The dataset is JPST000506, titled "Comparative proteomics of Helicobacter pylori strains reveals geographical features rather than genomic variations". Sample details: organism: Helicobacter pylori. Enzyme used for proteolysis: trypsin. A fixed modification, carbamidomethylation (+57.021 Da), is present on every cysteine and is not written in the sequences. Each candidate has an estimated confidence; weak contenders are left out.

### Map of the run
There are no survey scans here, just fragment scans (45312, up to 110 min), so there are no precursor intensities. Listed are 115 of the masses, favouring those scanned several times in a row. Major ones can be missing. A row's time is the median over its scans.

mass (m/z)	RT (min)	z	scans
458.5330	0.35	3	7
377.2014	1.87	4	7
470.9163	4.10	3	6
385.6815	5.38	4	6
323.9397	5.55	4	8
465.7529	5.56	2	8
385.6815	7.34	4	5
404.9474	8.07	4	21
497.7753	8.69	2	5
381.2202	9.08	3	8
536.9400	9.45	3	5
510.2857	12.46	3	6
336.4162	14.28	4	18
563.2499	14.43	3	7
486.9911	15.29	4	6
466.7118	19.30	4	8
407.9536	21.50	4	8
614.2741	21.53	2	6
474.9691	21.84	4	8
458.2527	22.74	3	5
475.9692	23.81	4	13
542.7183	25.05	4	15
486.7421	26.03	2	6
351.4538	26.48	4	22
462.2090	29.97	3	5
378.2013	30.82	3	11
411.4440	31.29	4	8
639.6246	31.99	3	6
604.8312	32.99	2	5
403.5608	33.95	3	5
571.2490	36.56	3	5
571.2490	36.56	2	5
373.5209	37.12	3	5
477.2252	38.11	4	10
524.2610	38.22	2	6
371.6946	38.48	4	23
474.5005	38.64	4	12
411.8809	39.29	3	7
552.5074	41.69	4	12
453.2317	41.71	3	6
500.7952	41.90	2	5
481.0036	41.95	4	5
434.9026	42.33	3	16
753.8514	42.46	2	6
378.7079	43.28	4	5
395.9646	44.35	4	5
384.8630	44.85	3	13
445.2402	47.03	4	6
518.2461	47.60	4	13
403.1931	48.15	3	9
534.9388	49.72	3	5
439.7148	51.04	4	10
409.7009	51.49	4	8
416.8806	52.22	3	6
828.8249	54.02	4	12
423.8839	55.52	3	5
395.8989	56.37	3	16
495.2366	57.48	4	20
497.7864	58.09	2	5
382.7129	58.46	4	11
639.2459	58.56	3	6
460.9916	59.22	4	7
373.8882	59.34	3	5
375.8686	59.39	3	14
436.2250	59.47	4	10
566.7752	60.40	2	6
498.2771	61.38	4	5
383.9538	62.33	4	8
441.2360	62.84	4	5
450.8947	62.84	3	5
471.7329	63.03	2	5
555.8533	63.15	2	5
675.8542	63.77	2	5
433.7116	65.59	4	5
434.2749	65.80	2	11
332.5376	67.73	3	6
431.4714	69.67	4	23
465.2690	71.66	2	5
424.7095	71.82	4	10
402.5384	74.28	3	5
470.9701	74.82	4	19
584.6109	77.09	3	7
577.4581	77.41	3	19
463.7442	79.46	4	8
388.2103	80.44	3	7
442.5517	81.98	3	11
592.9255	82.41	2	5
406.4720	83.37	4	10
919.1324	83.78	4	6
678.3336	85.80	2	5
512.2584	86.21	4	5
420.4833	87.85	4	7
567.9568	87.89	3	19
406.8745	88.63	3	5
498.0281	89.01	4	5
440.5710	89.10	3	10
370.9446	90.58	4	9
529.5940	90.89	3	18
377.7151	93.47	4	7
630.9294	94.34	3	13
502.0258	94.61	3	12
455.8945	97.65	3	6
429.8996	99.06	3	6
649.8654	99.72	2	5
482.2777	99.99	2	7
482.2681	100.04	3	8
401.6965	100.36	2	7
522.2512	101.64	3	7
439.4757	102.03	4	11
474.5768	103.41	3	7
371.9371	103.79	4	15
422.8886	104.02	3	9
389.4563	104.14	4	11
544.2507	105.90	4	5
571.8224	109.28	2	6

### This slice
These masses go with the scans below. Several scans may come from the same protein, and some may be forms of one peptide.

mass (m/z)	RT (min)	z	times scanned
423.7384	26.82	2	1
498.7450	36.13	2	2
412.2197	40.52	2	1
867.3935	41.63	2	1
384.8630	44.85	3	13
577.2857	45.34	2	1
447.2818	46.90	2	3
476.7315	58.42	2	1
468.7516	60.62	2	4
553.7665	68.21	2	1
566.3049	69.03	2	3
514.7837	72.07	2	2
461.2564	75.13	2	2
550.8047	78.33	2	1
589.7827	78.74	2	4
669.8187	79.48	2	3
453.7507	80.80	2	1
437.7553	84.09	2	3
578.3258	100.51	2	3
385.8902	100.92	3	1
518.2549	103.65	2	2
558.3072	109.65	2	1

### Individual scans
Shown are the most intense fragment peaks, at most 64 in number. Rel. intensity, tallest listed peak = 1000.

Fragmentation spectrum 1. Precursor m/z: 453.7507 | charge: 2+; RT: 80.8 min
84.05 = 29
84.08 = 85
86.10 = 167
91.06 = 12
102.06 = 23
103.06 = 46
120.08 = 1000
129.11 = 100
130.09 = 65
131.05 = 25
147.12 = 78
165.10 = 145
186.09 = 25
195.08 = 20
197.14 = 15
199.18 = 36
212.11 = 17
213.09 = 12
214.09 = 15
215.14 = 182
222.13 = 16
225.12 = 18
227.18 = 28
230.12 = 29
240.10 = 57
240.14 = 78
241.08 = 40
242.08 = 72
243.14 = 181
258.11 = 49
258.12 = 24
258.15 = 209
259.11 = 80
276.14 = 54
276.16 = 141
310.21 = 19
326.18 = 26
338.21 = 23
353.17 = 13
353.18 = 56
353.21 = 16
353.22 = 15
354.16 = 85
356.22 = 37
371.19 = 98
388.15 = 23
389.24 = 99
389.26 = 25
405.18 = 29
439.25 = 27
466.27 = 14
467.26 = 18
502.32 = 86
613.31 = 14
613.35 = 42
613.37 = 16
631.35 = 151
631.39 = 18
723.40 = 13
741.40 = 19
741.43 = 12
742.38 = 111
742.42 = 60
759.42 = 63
Fragment ions: 258.15 y2-H2O, 259.11 b2-NH3, 276.14 b2, 276.16 y2, 338.21 int ELL-H2O, 353.18 int QEL-H2O, 356.22 int ELL, 371.19 int QEL, 388.15 b3-NH3, 389.24 y3, 405.18 b3, 502.32 y4, 613.35 b5-H2O, 631.35 b5, 741.43 y6-H2O, 742.38 b6-H2O, 759.42 y6
Hits:
1) FQELLEK	98%

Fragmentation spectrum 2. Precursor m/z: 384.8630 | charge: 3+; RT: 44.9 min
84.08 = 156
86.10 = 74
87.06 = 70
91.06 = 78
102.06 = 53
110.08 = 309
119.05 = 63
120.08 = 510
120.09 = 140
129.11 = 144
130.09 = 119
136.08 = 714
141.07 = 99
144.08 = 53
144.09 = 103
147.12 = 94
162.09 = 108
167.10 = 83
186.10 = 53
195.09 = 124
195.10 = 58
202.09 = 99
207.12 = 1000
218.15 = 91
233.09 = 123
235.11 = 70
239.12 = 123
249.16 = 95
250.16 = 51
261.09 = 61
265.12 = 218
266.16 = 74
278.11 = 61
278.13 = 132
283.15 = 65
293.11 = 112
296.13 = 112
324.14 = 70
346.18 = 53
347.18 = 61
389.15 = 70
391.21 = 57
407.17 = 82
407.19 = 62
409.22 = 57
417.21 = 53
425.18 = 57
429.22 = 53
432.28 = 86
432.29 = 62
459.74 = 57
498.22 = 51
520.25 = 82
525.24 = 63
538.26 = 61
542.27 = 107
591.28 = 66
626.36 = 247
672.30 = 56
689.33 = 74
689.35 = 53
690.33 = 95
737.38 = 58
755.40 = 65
Fragment ions: 86.10 imm. L/I, 136.08 imm. Y, 207.12 a2, 235.11 b2, 296.13 int GHT, 409.22 int GHTL, 425.18 int EGHT, 432.28 y4, 459.74 y8 2+, 626.36 y6, 755.40 y7
Hits:
1) SFYEGHTLAK	80%
2) SFYESHALAK	10%

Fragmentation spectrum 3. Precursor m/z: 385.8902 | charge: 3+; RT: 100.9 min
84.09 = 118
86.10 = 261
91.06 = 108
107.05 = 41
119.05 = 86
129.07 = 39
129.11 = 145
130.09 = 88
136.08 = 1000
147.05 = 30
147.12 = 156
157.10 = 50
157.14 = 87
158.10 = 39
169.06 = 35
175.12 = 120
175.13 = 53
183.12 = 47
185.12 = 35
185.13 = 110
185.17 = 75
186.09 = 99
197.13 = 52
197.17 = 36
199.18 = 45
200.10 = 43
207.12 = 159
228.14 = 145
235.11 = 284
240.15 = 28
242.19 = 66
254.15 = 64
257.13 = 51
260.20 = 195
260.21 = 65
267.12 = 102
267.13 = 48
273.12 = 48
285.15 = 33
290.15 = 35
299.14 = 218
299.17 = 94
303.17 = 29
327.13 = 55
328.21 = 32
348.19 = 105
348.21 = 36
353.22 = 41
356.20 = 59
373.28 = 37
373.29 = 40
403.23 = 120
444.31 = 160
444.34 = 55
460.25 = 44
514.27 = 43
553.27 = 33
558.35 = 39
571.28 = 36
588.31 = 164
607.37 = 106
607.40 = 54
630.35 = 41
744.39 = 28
Fragment ions: 157.10 b2, 175.12 y1, 228.14 b3, 273.12 y2-NH3, 290.15 y2, 299.17 b4, 403.23 y3, 514.27 y4-NH3, 571.28 y5-NH3, 588.31 y5, 607.37 b8-H2O, 744.39 y7
Hits:
1) VGAAIGVGQLDR	90%

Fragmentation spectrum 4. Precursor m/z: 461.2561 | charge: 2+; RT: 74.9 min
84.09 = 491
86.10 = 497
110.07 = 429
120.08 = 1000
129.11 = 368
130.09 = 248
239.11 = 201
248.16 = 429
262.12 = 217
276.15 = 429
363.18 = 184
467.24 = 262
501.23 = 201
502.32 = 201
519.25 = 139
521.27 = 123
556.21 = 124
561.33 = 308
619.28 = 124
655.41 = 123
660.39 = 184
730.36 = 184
Fragment ions: 120.08 imm. F, 248.16 y2, 262.12 b3, 363.18 y3, 561.33 y5, 660.39 y6
Hits:
1) GGFVVVDTK	99%

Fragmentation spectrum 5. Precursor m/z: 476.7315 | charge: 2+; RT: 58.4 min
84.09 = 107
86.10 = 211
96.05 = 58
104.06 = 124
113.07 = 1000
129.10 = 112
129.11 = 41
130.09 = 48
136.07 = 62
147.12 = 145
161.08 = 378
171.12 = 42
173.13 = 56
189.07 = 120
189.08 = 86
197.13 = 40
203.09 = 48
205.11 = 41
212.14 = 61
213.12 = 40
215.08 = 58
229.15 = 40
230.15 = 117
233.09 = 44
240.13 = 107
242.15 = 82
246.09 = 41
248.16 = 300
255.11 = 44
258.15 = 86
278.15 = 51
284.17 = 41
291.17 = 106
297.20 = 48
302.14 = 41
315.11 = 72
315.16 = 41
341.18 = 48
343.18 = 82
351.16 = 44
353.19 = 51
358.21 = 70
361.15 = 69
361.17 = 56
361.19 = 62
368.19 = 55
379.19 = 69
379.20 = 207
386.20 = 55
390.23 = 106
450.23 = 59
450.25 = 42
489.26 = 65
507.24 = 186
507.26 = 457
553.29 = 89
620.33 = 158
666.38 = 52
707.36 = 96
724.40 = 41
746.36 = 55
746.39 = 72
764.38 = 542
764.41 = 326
Fragment ions: 129.10 y1-H2O, 130.09 y1-NH3, 147.12 y1, 161.08 a2, 189.07 b2, 230.15 y2-H2O, 242.15 int IGA, 246.09 b3, 248.16 y2, 258.15 int GSI, 315.11 b4-H2O, 361.15 int GAMT, 361.19 y3-H2O, 379.20 y3, 507.26 y5, 620.33 y6, 746.39 y8-H2O, 764.41 y8
Hits:
1) GMGSIGAMTK	99%

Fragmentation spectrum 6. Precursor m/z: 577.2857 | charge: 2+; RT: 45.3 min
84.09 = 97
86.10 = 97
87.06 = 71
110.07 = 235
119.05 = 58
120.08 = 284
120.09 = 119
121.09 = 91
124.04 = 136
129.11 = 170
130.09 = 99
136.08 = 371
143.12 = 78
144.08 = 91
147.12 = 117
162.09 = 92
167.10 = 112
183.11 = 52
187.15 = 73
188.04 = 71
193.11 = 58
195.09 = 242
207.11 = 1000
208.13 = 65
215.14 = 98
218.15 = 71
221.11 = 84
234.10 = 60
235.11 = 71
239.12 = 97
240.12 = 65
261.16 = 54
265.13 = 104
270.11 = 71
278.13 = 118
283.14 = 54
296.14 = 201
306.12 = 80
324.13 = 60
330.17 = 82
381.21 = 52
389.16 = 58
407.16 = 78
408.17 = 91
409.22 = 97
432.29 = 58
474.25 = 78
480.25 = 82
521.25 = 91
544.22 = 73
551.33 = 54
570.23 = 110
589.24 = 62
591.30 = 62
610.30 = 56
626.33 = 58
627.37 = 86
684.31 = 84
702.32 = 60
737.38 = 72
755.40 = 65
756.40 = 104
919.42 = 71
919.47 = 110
Fragment ions: 120.08 imm. F, 130.09 y1-NH3, 207.11 a2, 218.15 y2, 235.11 b2, 296.14 int GHT, 432.29 y4, 551.33 y5-H2O, 737.38 y7-H2O, 755.40 y7, 756.40 y7 isotope
Hits:
1) SFYEGHTLAK at M+1	35%
2) other	65%

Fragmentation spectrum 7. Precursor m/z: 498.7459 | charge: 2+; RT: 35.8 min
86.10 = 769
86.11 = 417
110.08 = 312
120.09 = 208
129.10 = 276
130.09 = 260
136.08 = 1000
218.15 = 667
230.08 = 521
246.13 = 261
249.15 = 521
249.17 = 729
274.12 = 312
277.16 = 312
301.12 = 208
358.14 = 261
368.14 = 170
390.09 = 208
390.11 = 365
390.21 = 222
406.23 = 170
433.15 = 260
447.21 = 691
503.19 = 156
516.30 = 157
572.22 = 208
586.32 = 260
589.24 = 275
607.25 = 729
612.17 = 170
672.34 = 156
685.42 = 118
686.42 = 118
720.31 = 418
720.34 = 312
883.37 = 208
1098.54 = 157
Fragment ions: 129.10 y1-H2O, 130.09 y1-NH3, 136.08 imm. Y, 218.15 y2, 301.12 int GGDA, 390.11 int CGGD, 390.21 y4, 447.21 y5, 589.24 y6-H2O, 607.25 y6, 720.34 y7
Hits:
1) IYLCGGDAK	99%

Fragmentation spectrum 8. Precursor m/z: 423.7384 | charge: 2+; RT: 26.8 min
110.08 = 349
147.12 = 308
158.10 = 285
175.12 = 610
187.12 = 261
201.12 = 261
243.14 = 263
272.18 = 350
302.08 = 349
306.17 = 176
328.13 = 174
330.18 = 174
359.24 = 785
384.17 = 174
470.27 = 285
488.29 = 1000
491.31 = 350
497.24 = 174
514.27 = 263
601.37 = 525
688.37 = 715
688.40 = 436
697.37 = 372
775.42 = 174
Fragment ions: 175.12 y1, 201.12 int SL, 359.24 y3, 470.27 y4-H2O, 488.29 y4, 601.37 y5, 688.40 y6, 775.42 y7
Hits:
1) ASSLEIAR	99%

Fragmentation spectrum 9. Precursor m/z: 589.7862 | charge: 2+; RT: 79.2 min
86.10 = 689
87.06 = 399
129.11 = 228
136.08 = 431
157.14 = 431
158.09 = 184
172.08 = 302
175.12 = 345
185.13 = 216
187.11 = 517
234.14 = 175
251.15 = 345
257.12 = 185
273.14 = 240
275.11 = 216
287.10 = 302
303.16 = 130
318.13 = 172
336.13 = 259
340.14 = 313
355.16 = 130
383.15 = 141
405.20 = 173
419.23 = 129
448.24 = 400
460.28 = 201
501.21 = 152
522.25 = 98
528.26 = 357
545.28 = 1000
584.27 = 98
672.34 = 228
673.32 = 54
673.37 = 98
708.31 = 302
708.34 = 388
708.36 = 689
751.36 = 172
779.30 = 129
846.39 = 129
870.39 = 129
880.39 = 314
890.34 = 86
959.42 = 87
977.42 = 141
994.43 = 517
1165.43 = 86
Fragment ions: 136.08 imm. Y, 157.14 a2, 158.09 y1-NH3, 175.12 y1, 185.13 b2, 318.13 y2-NH3, 448.24 y3, 528.26 y4-NH3, 545.28 y4, 708.34 y5, 880.39 y7, 977.42 y8-NH3, 994.43 y8
Hits:
1) ALNGDYPICR	99%

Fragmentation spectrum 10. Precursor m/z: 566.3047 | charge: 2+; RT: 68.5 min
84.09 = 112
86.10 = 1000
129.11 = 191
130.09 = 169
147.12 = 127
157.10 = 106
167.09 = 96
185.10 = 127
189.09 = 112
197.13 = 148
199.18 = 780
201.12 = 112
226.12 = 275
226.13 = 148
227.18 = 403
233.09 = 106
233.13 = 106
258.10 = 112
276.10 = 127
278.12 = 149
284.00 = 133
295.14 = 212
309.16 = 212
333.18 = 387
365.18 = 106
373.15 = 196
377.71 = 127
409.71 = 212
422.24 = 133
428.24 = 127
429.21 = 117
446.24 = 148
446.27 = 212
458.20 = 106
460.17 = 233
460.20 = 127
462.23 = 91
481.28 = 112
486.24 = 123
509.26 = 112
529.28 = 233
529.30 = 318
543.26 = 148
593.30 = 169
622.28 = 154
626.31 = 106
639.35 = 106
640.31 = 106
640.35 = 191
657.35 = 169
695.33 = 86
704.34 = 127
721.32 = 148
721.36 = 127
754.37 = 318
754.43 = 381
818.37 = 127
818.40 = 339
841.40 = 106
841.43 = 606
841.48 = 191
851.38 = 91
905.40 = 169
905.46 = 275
Fragment ions: 130.09 y1-NH3, 199.18 a2, 227.18 b2, 333.18 y3, 373.15 int PQM(+15.99), 377.71 y7-CH4SO 2+, 409.71 y7 2+, 428.24 y4-H2O, 446.27 y4, 486.24 int PQM(+15.99)I, 529.30 y5-CH4SO, 543.26 int PQM(+15.99)IG, 593.30 y5, 704.34 y6-NH3, 721.36 y6, 818.40 y7, 905.46 y8
Hits:
1) ILSPQM(+15.99)IGEK	99%

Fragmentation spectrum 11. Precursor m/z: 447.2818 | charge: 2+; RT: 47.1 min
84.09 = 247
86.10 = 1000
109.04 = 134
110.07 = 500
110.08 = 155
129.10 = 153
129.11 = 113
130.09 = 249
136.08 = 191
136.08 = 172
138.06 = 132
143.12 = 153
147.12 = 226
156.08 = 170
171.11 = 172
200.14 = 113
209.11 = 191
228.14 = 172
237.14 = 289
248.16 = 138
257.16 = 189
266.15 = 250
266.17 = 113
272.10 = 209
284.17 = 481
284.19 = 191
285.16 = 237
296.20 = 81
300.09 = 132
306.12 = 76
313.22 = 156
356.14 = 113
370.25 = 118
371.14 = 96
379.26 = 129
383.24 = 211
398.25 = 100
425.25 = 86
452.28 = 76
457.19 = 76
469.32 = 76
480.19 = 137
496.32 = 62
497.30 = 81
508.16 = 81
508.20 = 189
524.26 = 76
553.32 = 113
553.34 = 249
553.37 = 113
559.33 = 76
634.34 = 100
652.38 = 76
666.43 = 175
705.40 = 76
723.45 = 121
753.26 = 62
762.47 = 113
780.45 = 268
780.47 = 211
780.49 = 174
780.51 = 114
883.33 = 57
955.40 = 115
Fragment ions: 110.07 imm. H, 129.10 y1-H2O, 143.12 a2, 171.11 b2, 200.14 a3, 228.14 b3, 284.17 y2, 285.16 int GGIG, 383.24 y3, 496.32 y4, 553.34 y5, 666.43 y6, 723.45 y7, 780.47 y8
Hits:
1) LGGIGIVHK	99%

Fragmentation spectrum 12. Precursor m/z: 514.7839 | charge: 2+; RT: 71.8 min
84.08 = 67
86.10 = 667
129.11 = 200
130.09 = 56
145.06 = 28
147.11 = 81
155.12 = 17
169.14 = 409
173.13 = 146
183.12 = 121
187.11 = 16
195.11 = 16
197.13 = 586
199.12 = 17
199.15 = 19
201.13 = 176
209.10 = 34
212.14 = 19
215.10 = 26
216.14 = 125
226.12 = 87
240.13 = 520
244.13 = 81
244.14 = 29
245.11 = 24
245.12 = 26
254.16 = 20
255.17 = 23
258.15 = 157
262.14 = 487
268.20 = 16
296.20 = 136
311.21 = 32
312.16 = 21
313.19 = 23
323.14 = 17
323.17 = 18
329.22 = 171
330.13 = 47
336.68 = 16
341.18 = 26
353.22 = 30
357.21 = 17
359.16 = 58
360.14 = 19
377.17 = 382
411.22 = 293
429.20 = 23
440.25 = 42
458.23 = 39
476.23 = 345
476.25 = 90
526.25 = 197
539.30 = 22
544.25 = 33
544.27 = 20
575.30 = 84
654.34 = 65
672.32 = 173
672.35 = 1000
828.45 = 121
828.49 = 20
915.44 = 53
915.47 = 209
Fragment ions: 130.09 y1-NH3, 147.11 y1, 173.13 a2, 183.12 b2-H2O, 187.11 int VD-CO, 201.13 b2, 215.10 int VD, 240.13 b3-H2O, 244.13 y2-H2O, 258.15 b3, 262.14 y2, 296.20 int VPV, 329.22 a4, 330.13 int VDD, 336.68 y6 2+, 357.21 b4, 359.16 y3-H2O, 360.14 y3-NH3, 377.17 y3, 411.22 int PVVD, 429.20 int VVDD, 458.23 y4-H2O, 476.23 y4, 526.25 int PVVDD, 575.30 y5, 654.34 y6-H2O, 672.35 y6, 828.45 y8, 915.47 y9
Hits:
1) ISGVPVVDDK	99%

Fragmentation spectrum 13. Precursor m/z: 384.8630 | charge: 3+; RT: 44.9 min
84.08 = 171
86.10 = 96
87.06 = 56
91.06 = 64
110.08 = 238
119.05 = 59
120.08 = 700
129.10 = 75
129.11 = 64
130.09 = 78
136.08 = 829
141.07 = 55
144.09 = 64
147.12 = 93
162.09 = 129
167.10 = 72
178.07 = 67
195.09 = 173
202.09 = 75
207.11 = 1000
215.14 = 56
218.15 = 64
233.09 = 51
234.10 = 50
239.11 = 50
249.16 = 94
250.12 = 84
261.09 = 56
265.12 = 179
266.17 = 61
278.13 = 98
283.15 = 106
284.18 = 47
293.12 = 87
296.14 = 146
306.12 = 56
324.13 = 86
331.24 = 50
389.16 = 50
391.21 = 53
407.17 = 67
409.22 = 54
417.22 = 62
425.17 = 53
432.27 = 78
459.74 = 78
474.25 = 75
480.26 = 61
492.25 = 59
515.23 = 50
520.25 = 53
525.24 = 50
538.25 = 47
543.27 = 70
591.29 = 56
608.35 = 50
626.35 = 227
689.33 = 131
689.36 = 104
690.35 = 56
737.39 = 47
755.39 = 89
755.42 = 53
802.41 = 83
Fragment ions: 129.10 y1-H2O, 207.11 a2, 218.15 y2, 278.13 int GHT-H2O, 296.14 int GHT, 306.12 int EGH-H2O, 324.13 int EGH, 331.24 y3, 409.22 int GHTL, 459.74 y8 2+, 608.35 y6-H2O, 626.35 y6, 737.39 y7-H2O
Hits:
1) SFYEGHTLAK	50%
2) SFYESHALAK	35%

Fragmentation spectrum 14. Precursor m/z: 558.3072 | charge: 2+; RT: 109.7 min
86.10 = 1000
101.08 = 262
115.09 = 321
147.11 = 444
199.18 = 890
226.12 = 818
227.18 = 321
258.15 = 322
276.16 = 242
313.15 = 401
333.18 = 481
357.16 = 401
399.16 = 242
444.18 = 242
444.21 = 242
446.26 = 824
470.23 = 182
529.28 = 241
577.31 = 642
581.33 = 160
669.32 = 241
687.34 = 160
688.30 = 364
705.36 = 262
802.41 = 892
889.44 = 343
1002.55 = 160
Compared with scan 10, this peptide measures about 16.00 Da lighter. Recurring here: scan 10's b2, y3 and y4. Moved by the same mass: that scan's y5 to 577.31, y6 to 705.36, y7 to 802.41.
Fragment ions: 147.11 y1, 199.18 a2, 226.12 int PQ, 227.18 b2, 276.16 y2, 313.15 int SPQ, 333.18 y3, 357.16 int PQM, 446.26 y4, 577.31 y5, 687.34 y6-H2O, 705.36 y6, 802.41 y7, 889.44 y8
Hits:
1) ILSPQMIGEK	99%

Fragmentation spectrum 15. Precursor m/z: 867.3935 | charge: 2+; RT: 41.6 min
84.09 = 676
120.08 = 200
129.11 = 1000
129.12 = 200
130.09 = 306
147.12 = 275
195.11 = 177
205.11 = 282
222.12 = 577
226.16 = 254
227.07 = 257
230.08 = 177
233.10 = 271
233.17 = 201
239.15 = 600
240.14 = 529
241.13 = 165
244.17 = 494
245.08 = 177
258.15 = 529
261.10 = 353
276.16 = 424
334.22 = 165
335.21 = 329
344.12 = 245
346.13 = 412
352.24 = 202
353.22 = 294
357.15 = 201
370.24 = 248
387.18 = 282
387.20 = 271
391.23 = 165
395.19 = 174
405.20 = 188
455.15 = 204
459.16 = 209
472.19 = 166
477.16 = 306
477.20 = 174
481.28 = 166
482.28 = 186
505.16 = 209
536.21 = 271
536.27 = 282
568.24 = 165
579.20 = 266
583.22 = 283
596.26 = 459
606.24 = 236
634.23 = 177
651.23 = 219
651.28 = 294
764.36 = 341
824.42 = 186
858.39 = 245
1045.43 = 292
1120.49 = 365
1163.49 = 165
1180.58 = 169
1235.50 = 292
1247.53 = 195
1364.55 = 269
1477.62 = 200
Fragment ions: 239.15 b2-H2O, 258.15 y2-H2O, 352.24 b3-H2O, 353.22 b3-NH3, 370.24 b3, 405.20 y3, 481.28 b4-H2O, 505.16 int DMEE, 634.23 y5-NH3, 651.28 y5, 764.36 y6, 858.39 parent-H2O 2+, 1120.49 y9, 1180.58 b10-H2O, 1235.50 y10, 1364.55 y11, 1477.62 y12
Hits:
1) QKIEDNNQLDMEEK	99%

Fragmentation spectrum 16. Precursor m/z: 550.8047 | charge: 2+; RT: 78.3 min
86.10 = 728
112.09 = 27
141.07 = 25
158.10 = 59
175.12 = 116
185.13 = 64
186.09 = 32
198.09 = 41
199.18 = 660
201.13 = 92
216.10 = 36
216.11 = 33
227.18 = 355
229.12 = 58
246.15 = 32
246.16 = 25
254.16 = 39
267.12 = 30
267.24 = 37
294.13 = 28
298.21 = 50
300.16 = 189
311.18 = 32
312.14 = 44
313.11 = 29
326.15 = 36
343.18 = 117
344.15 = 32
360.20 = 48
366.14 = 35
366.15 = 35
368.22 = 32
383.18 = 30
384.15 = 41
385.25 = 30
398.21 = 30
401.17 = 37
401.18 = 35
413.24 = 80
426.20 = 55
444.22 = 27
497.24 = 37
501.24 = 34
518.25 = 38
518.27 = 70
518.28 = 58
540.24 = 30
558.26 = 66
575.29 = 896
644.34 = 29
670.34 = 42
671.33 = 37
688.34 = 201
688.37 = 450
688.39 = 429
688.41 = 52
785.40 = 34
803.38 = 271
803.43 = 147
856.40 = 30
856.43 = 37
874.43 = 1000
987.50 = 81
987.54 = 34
Fragment ions: 175.12 y1, 199.18 a2, 216.10 int TN, 227.18 b2, 229.12 y2-NH3, 246.15 y2, 298.21 b3, 300.16 int LAD, 343.18 y3-NH3, 360.20 y3, 385.25 a4, 413.24 b4, 444.22 y4-NH3, 501.24 y5-NH3, 518.27 y5, 558.26 y6-NH3, 575.29 y6, 688.37 y7, 785.40 y8-H2O, 856.43 y9-H2O, 874.43 y9, 987.50 y10
Hits:
1) LLADIGGTNAR	99%

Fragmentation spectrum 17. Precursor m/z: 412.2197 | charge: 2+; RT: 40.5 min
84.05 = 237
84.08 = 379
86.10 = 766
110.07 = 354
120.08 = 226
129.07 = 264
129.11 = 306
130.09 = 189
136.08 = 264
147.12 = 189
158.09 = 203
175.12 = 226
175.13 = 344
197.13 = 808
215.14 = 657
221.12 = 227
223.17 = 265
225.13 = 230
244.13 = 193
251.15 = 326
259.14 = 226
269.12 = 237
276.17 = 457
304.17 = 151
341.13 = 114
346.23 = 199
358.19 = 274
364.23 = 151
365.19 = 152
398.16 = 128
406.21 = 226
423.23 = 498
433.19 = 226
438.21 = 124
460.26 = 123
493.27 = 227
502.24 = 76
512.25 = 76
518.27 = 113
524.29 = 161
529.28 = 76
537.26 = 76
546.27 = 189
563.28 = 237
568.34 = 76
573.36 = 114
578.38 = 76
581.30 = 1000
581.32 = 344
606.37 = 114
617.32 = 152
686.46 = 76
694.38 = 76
Fragment ions: 158.09 y1-NH3, 175.12 y1, 215.14 a2, 259.14 y2-NH3, 276.17 y2, 406.21 y3-NH3, 423.23 y3, 524.29 y4, 563.28 y5-H2O, 581.30 y5, 694.38 y6
Hits:
1) EIGTFTR	99%

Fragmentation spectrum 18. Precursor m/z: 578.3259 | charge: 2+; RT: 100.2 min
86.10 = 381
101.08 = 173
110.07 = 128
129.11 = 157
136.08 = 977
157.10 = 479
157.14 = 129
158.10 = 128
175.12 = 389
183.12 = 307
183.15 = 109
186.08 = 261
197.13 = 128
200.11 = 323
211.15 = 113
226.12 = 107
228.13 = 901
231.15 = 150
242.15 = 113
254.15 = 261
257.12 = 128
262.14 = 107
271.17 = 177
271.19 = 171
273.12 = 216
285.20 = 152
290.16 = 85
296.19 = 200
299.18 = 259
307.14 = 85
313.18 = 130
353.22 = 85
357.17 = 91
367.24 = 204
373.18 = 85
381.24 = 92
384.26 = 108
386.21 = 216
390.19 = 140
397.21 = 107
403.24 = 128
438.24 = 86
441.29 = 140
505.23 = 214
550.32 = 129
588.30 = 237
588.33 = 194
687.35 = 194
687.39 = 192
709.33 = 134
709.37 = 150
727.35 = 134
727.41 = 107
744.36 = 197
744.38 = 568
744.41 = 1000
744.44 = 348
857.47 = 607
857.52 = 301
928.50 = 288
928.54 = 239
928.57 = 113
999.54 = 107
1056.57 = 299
Same neutral mass as scan 3, at another charge. Recurring here: that scan's b2, b3, y1, y5 and y7.
Fragment ions: 157.10 b2, 175.12 y1, 228.13 b3, 273.12 y2-NH3, 386.21 y3-NH3, 588.30 y5, 744.41 y7, 857.47 y8, 928.54 y9, 1056.57 y11
Hits:
1) VGAAIGVGQLDR	99%

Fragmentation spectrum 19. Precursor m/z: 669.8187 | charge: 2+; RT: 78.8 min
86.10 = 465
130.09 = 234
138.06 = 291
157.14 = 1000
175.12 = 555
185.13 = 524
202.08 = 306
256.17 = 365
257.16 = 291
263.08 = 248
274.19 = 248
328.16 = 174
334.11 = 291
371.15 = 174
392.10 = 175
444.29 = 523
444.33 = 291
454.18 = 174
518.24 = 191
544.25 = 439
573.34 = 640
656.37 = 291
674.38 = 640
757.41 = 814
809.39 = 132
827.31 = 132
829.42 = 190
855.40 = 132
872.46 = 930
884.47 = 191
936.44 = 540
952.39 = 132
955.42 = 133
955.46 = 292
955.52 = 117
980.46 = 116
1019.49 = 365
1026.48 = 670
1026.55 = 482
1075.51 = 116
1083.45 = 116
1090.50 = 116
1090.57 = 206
Fragment ions: 86.10 imm. L/I, 157.14 a2, 175.12 y1, 185.13 b2, 256.17 b3, 257.16 y2-NH3, 274.19 y2, 334.11 int AM(+15.99)D, 444.29 y4, 518.24 b5, 573.34 y5, 656.37 y6-H2O, 674.38 y6, 872.46 y8-CH4SO, 936.44 y8, 952.39 b9, 1019.49 y9-CH4SO
Hits:
1) AIAM(+15.99)DM(+15.99)TEGLVR	99%

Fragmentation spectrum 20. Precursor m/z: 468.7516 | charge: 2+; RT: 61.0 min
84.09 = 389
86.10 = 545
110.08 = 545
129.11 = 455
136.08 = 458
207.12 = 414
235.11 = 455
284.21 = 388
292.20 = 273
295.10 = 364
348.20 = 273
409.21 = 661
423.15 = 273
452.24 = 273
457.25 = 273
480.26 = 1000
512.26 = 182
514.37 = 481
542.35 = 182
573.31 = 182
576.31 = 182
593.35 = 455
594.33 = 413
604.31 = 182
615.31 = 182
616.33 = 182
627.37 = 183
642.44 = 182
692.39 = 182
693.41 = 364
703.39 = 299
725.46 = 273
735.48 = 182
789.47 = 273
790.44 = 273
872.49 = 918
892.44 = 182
Fragment ions: 409.21 y3, 457.25 b4, 480.26 y4, 576.31 y5-NH3, 593.35 y5, 789.47 y7
Hits:
1) M(+15.99)PVLAYAR	99%

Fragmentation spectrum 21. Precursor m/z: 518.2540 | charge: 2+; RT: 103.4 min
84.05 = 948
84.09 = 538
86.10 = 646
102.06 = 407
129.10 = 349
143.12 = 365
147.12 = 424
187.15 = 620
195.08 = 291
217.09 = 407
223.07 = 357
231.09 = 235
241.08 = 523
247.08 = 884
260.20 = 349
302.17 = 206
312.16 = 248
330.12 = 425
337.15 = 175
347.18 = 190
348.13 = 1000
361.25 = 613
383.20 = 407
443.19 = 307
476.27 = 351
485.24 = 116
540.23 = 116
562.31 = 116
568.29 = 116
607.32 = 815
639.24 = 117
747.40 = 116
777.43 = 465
Fragment ions: 129.10 y1-H2O, 241.08 b2-H2O, 260.20 y2, 330.12 int MDT-H2O, 348.13 int MDT, 361.25 y3, 476.27 y4, 607.32 y5, 777.43 y7
Hits:
1) EEGIMDTIK	99%

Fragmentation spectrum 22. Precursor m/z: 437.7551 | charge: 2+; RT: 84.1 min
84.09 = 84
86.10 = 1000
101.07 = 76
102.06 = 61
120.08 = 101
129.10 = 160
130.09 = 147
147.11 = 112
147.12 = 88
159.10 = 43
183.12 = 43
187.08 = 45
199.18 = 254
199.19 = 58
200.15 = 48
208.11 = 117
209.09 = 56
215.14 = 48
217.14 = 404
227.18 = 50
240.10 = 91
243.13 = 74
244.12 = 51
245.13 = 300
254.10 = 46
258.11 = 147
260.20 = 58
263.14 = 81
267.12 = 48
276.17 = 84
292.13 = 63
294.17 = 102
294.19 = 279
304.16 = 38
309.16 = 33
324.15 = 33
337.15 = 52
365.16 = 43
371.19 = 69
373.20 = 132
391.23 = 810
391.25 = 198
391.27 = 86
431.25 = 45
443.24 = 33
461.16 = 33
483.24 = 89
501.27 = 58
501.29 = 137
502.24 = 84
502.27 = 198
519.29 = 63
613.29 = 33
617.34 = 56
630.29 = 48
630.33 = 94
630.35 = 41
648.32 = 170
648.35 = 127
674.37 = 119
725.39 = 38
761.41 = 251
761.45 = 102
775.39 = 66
Fragment ions: 120.08 imm. F, 129.10 y1-H2O, 130.09 y1-NH3, 147.11 y1, 199.18 a2, 227.18 b2, 276.17 y2-H2O, 371.19 int LEQ, 391.23 y3, 502.27 y4-NH3, 519.29 y4, 630.33 y5-H2O, 648.35 y5, 761.41 y6
Hits:
1) ILEQPFK	95%

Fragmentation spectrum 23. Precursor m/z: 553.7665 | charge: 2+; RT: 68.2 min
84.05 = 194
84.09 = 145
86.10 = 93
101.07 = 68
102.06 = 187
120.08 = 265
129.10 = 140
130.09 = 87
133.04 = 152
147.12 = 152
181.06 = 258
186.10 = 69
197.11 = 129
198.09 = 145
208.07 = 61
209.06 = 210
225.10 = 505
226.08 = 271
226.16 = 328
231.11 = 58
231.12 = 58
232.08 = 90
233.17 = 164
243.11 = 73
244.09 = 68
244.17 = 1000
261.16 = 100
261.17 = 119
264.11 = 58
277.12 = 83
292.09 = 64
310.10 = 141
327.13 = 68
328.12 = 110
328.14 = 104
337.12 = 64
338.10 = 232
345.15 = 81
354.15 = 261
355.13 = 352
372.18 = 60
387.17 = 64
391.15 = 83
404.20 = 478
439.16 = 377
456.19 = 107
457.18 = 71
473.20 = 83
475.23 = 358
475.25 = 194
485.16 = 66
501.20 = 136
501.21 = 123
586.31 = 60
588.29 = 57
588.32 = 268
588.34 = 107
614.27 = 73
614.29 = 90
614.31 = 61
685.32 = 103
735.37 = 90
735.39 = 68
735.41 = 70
Fragment ions: 129.10 y1-H2O, 133.04 imm. C(cam), 147.12 y1, 225.10 b2-H2O, 226.08 b2-NH3, 232.08 int AC, 243.11 b2, 244.09 int NE, 244.17 y2, 354.15 b3-H2O, 355.13 b3-NH3, 387.17 y3-NH3, 404.20 y3, 475.23 y4, 501.21 b4-H2O, 588.32 y5, 614.29 b5-H2O, 685.32 b6-H2O, 735.39 y6
Hits:
1) QNEFLACPK	99%

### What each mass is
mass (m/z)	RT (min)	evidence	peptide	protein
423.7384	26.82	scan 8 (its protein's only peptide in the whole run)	ASSLEIAR	NADH-quinone oxidoreductase subunit M (A0AAC8N1B5) (rests on one peptide)
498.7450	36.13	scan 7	IYLCGGDAK	coaX
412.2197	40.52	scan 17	EIGTFTR	Endopeptidase IV (A0AAE5U800)
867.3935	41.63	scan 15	QKIEDNNQLDMEEK	Arginine decarboxylase (A0A1Q2SC90)
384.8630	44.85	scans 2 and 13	SFYEGHTLAK (uncertain)	a variant or close relative of fabD, if the peptide is right
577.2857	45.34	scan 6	SFYEGHTLAK at M+1 (only a guess)	a variant or close relative of fabD, if the peptide is right
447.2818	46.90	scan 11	LGGIGIVHK	guaB
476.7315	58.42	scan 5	GMGSIGAMTK	guaB
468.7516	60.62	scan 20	M(+15.99)PVLAYAR	Endopeptidase IV (A0AAE5U800)
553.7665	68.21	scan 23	QNEFLACPK	Arginine decarboxylase (A0A1Q2SC90)
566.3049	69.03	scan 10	ILSPQM(+15.99)IGEK	atpD
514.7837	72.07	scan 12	ISGVPVVDDK	guaB
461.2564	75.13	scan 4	GGFVVVDTK	Uncharacterized protein (A0A2R4LE62)
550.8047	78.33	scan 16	LLADIGGTNAR	glk
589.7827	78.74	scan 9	ALNGDYPICR	glk
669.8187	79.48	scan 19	AIAM(+15.99)DM(+15.99)TEGLVR	atpD
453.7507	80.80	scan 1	FQELLEK	fabD
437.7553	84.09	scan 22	ILEQPFK	coaX
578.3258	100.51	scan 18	VGAAIGVGQLDR	guaB
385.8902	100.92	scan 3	VGAAIGVGQLDR	guaB
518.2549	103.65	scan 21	EEGIMDTIK	ccoP
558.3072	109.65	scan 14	ILSPQMIGEK	atpD

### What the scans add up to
- Scans 3, 5, 11, 12 and 18: 4 peptides of Inosine-5'-monophosphate dehydrogenase (guaB, P56088). These scans cover residues 63-71, 117-126, 218-229 and 382-391 of its 481 residues.
- Scans 7 and 22: 2 peptides of Type III pantothenate kinase (coaX, O25533). These scans cover residues 139-145 and 182-190 of its 223 residues.
- Scans 9 and 16: 2 peptides of Glucokinase (glk, O25731). These scans cover residues 10-20 and 236-245 of its 336 residues.
- Scans 10, 14 and 19: 2 peptides of ATP synthase subunit beta (atpD, Q9ZK81). These scans cover residues 59-70 and 350-359 of its 469 residues.
- Scans 15 and 23: 2 peptides of Arginine decarboxylase (B0X69_01055, A0A1Q2SC90). These scans cover residues 175-183 and 581-594 of its 615 residues.
- Scans 17 and 20: 2 peptides of Endopeptidase IV (BB406_07345, A0AAE5U800). These scans cover residues 109-116 and 174-180 of its 292 residues.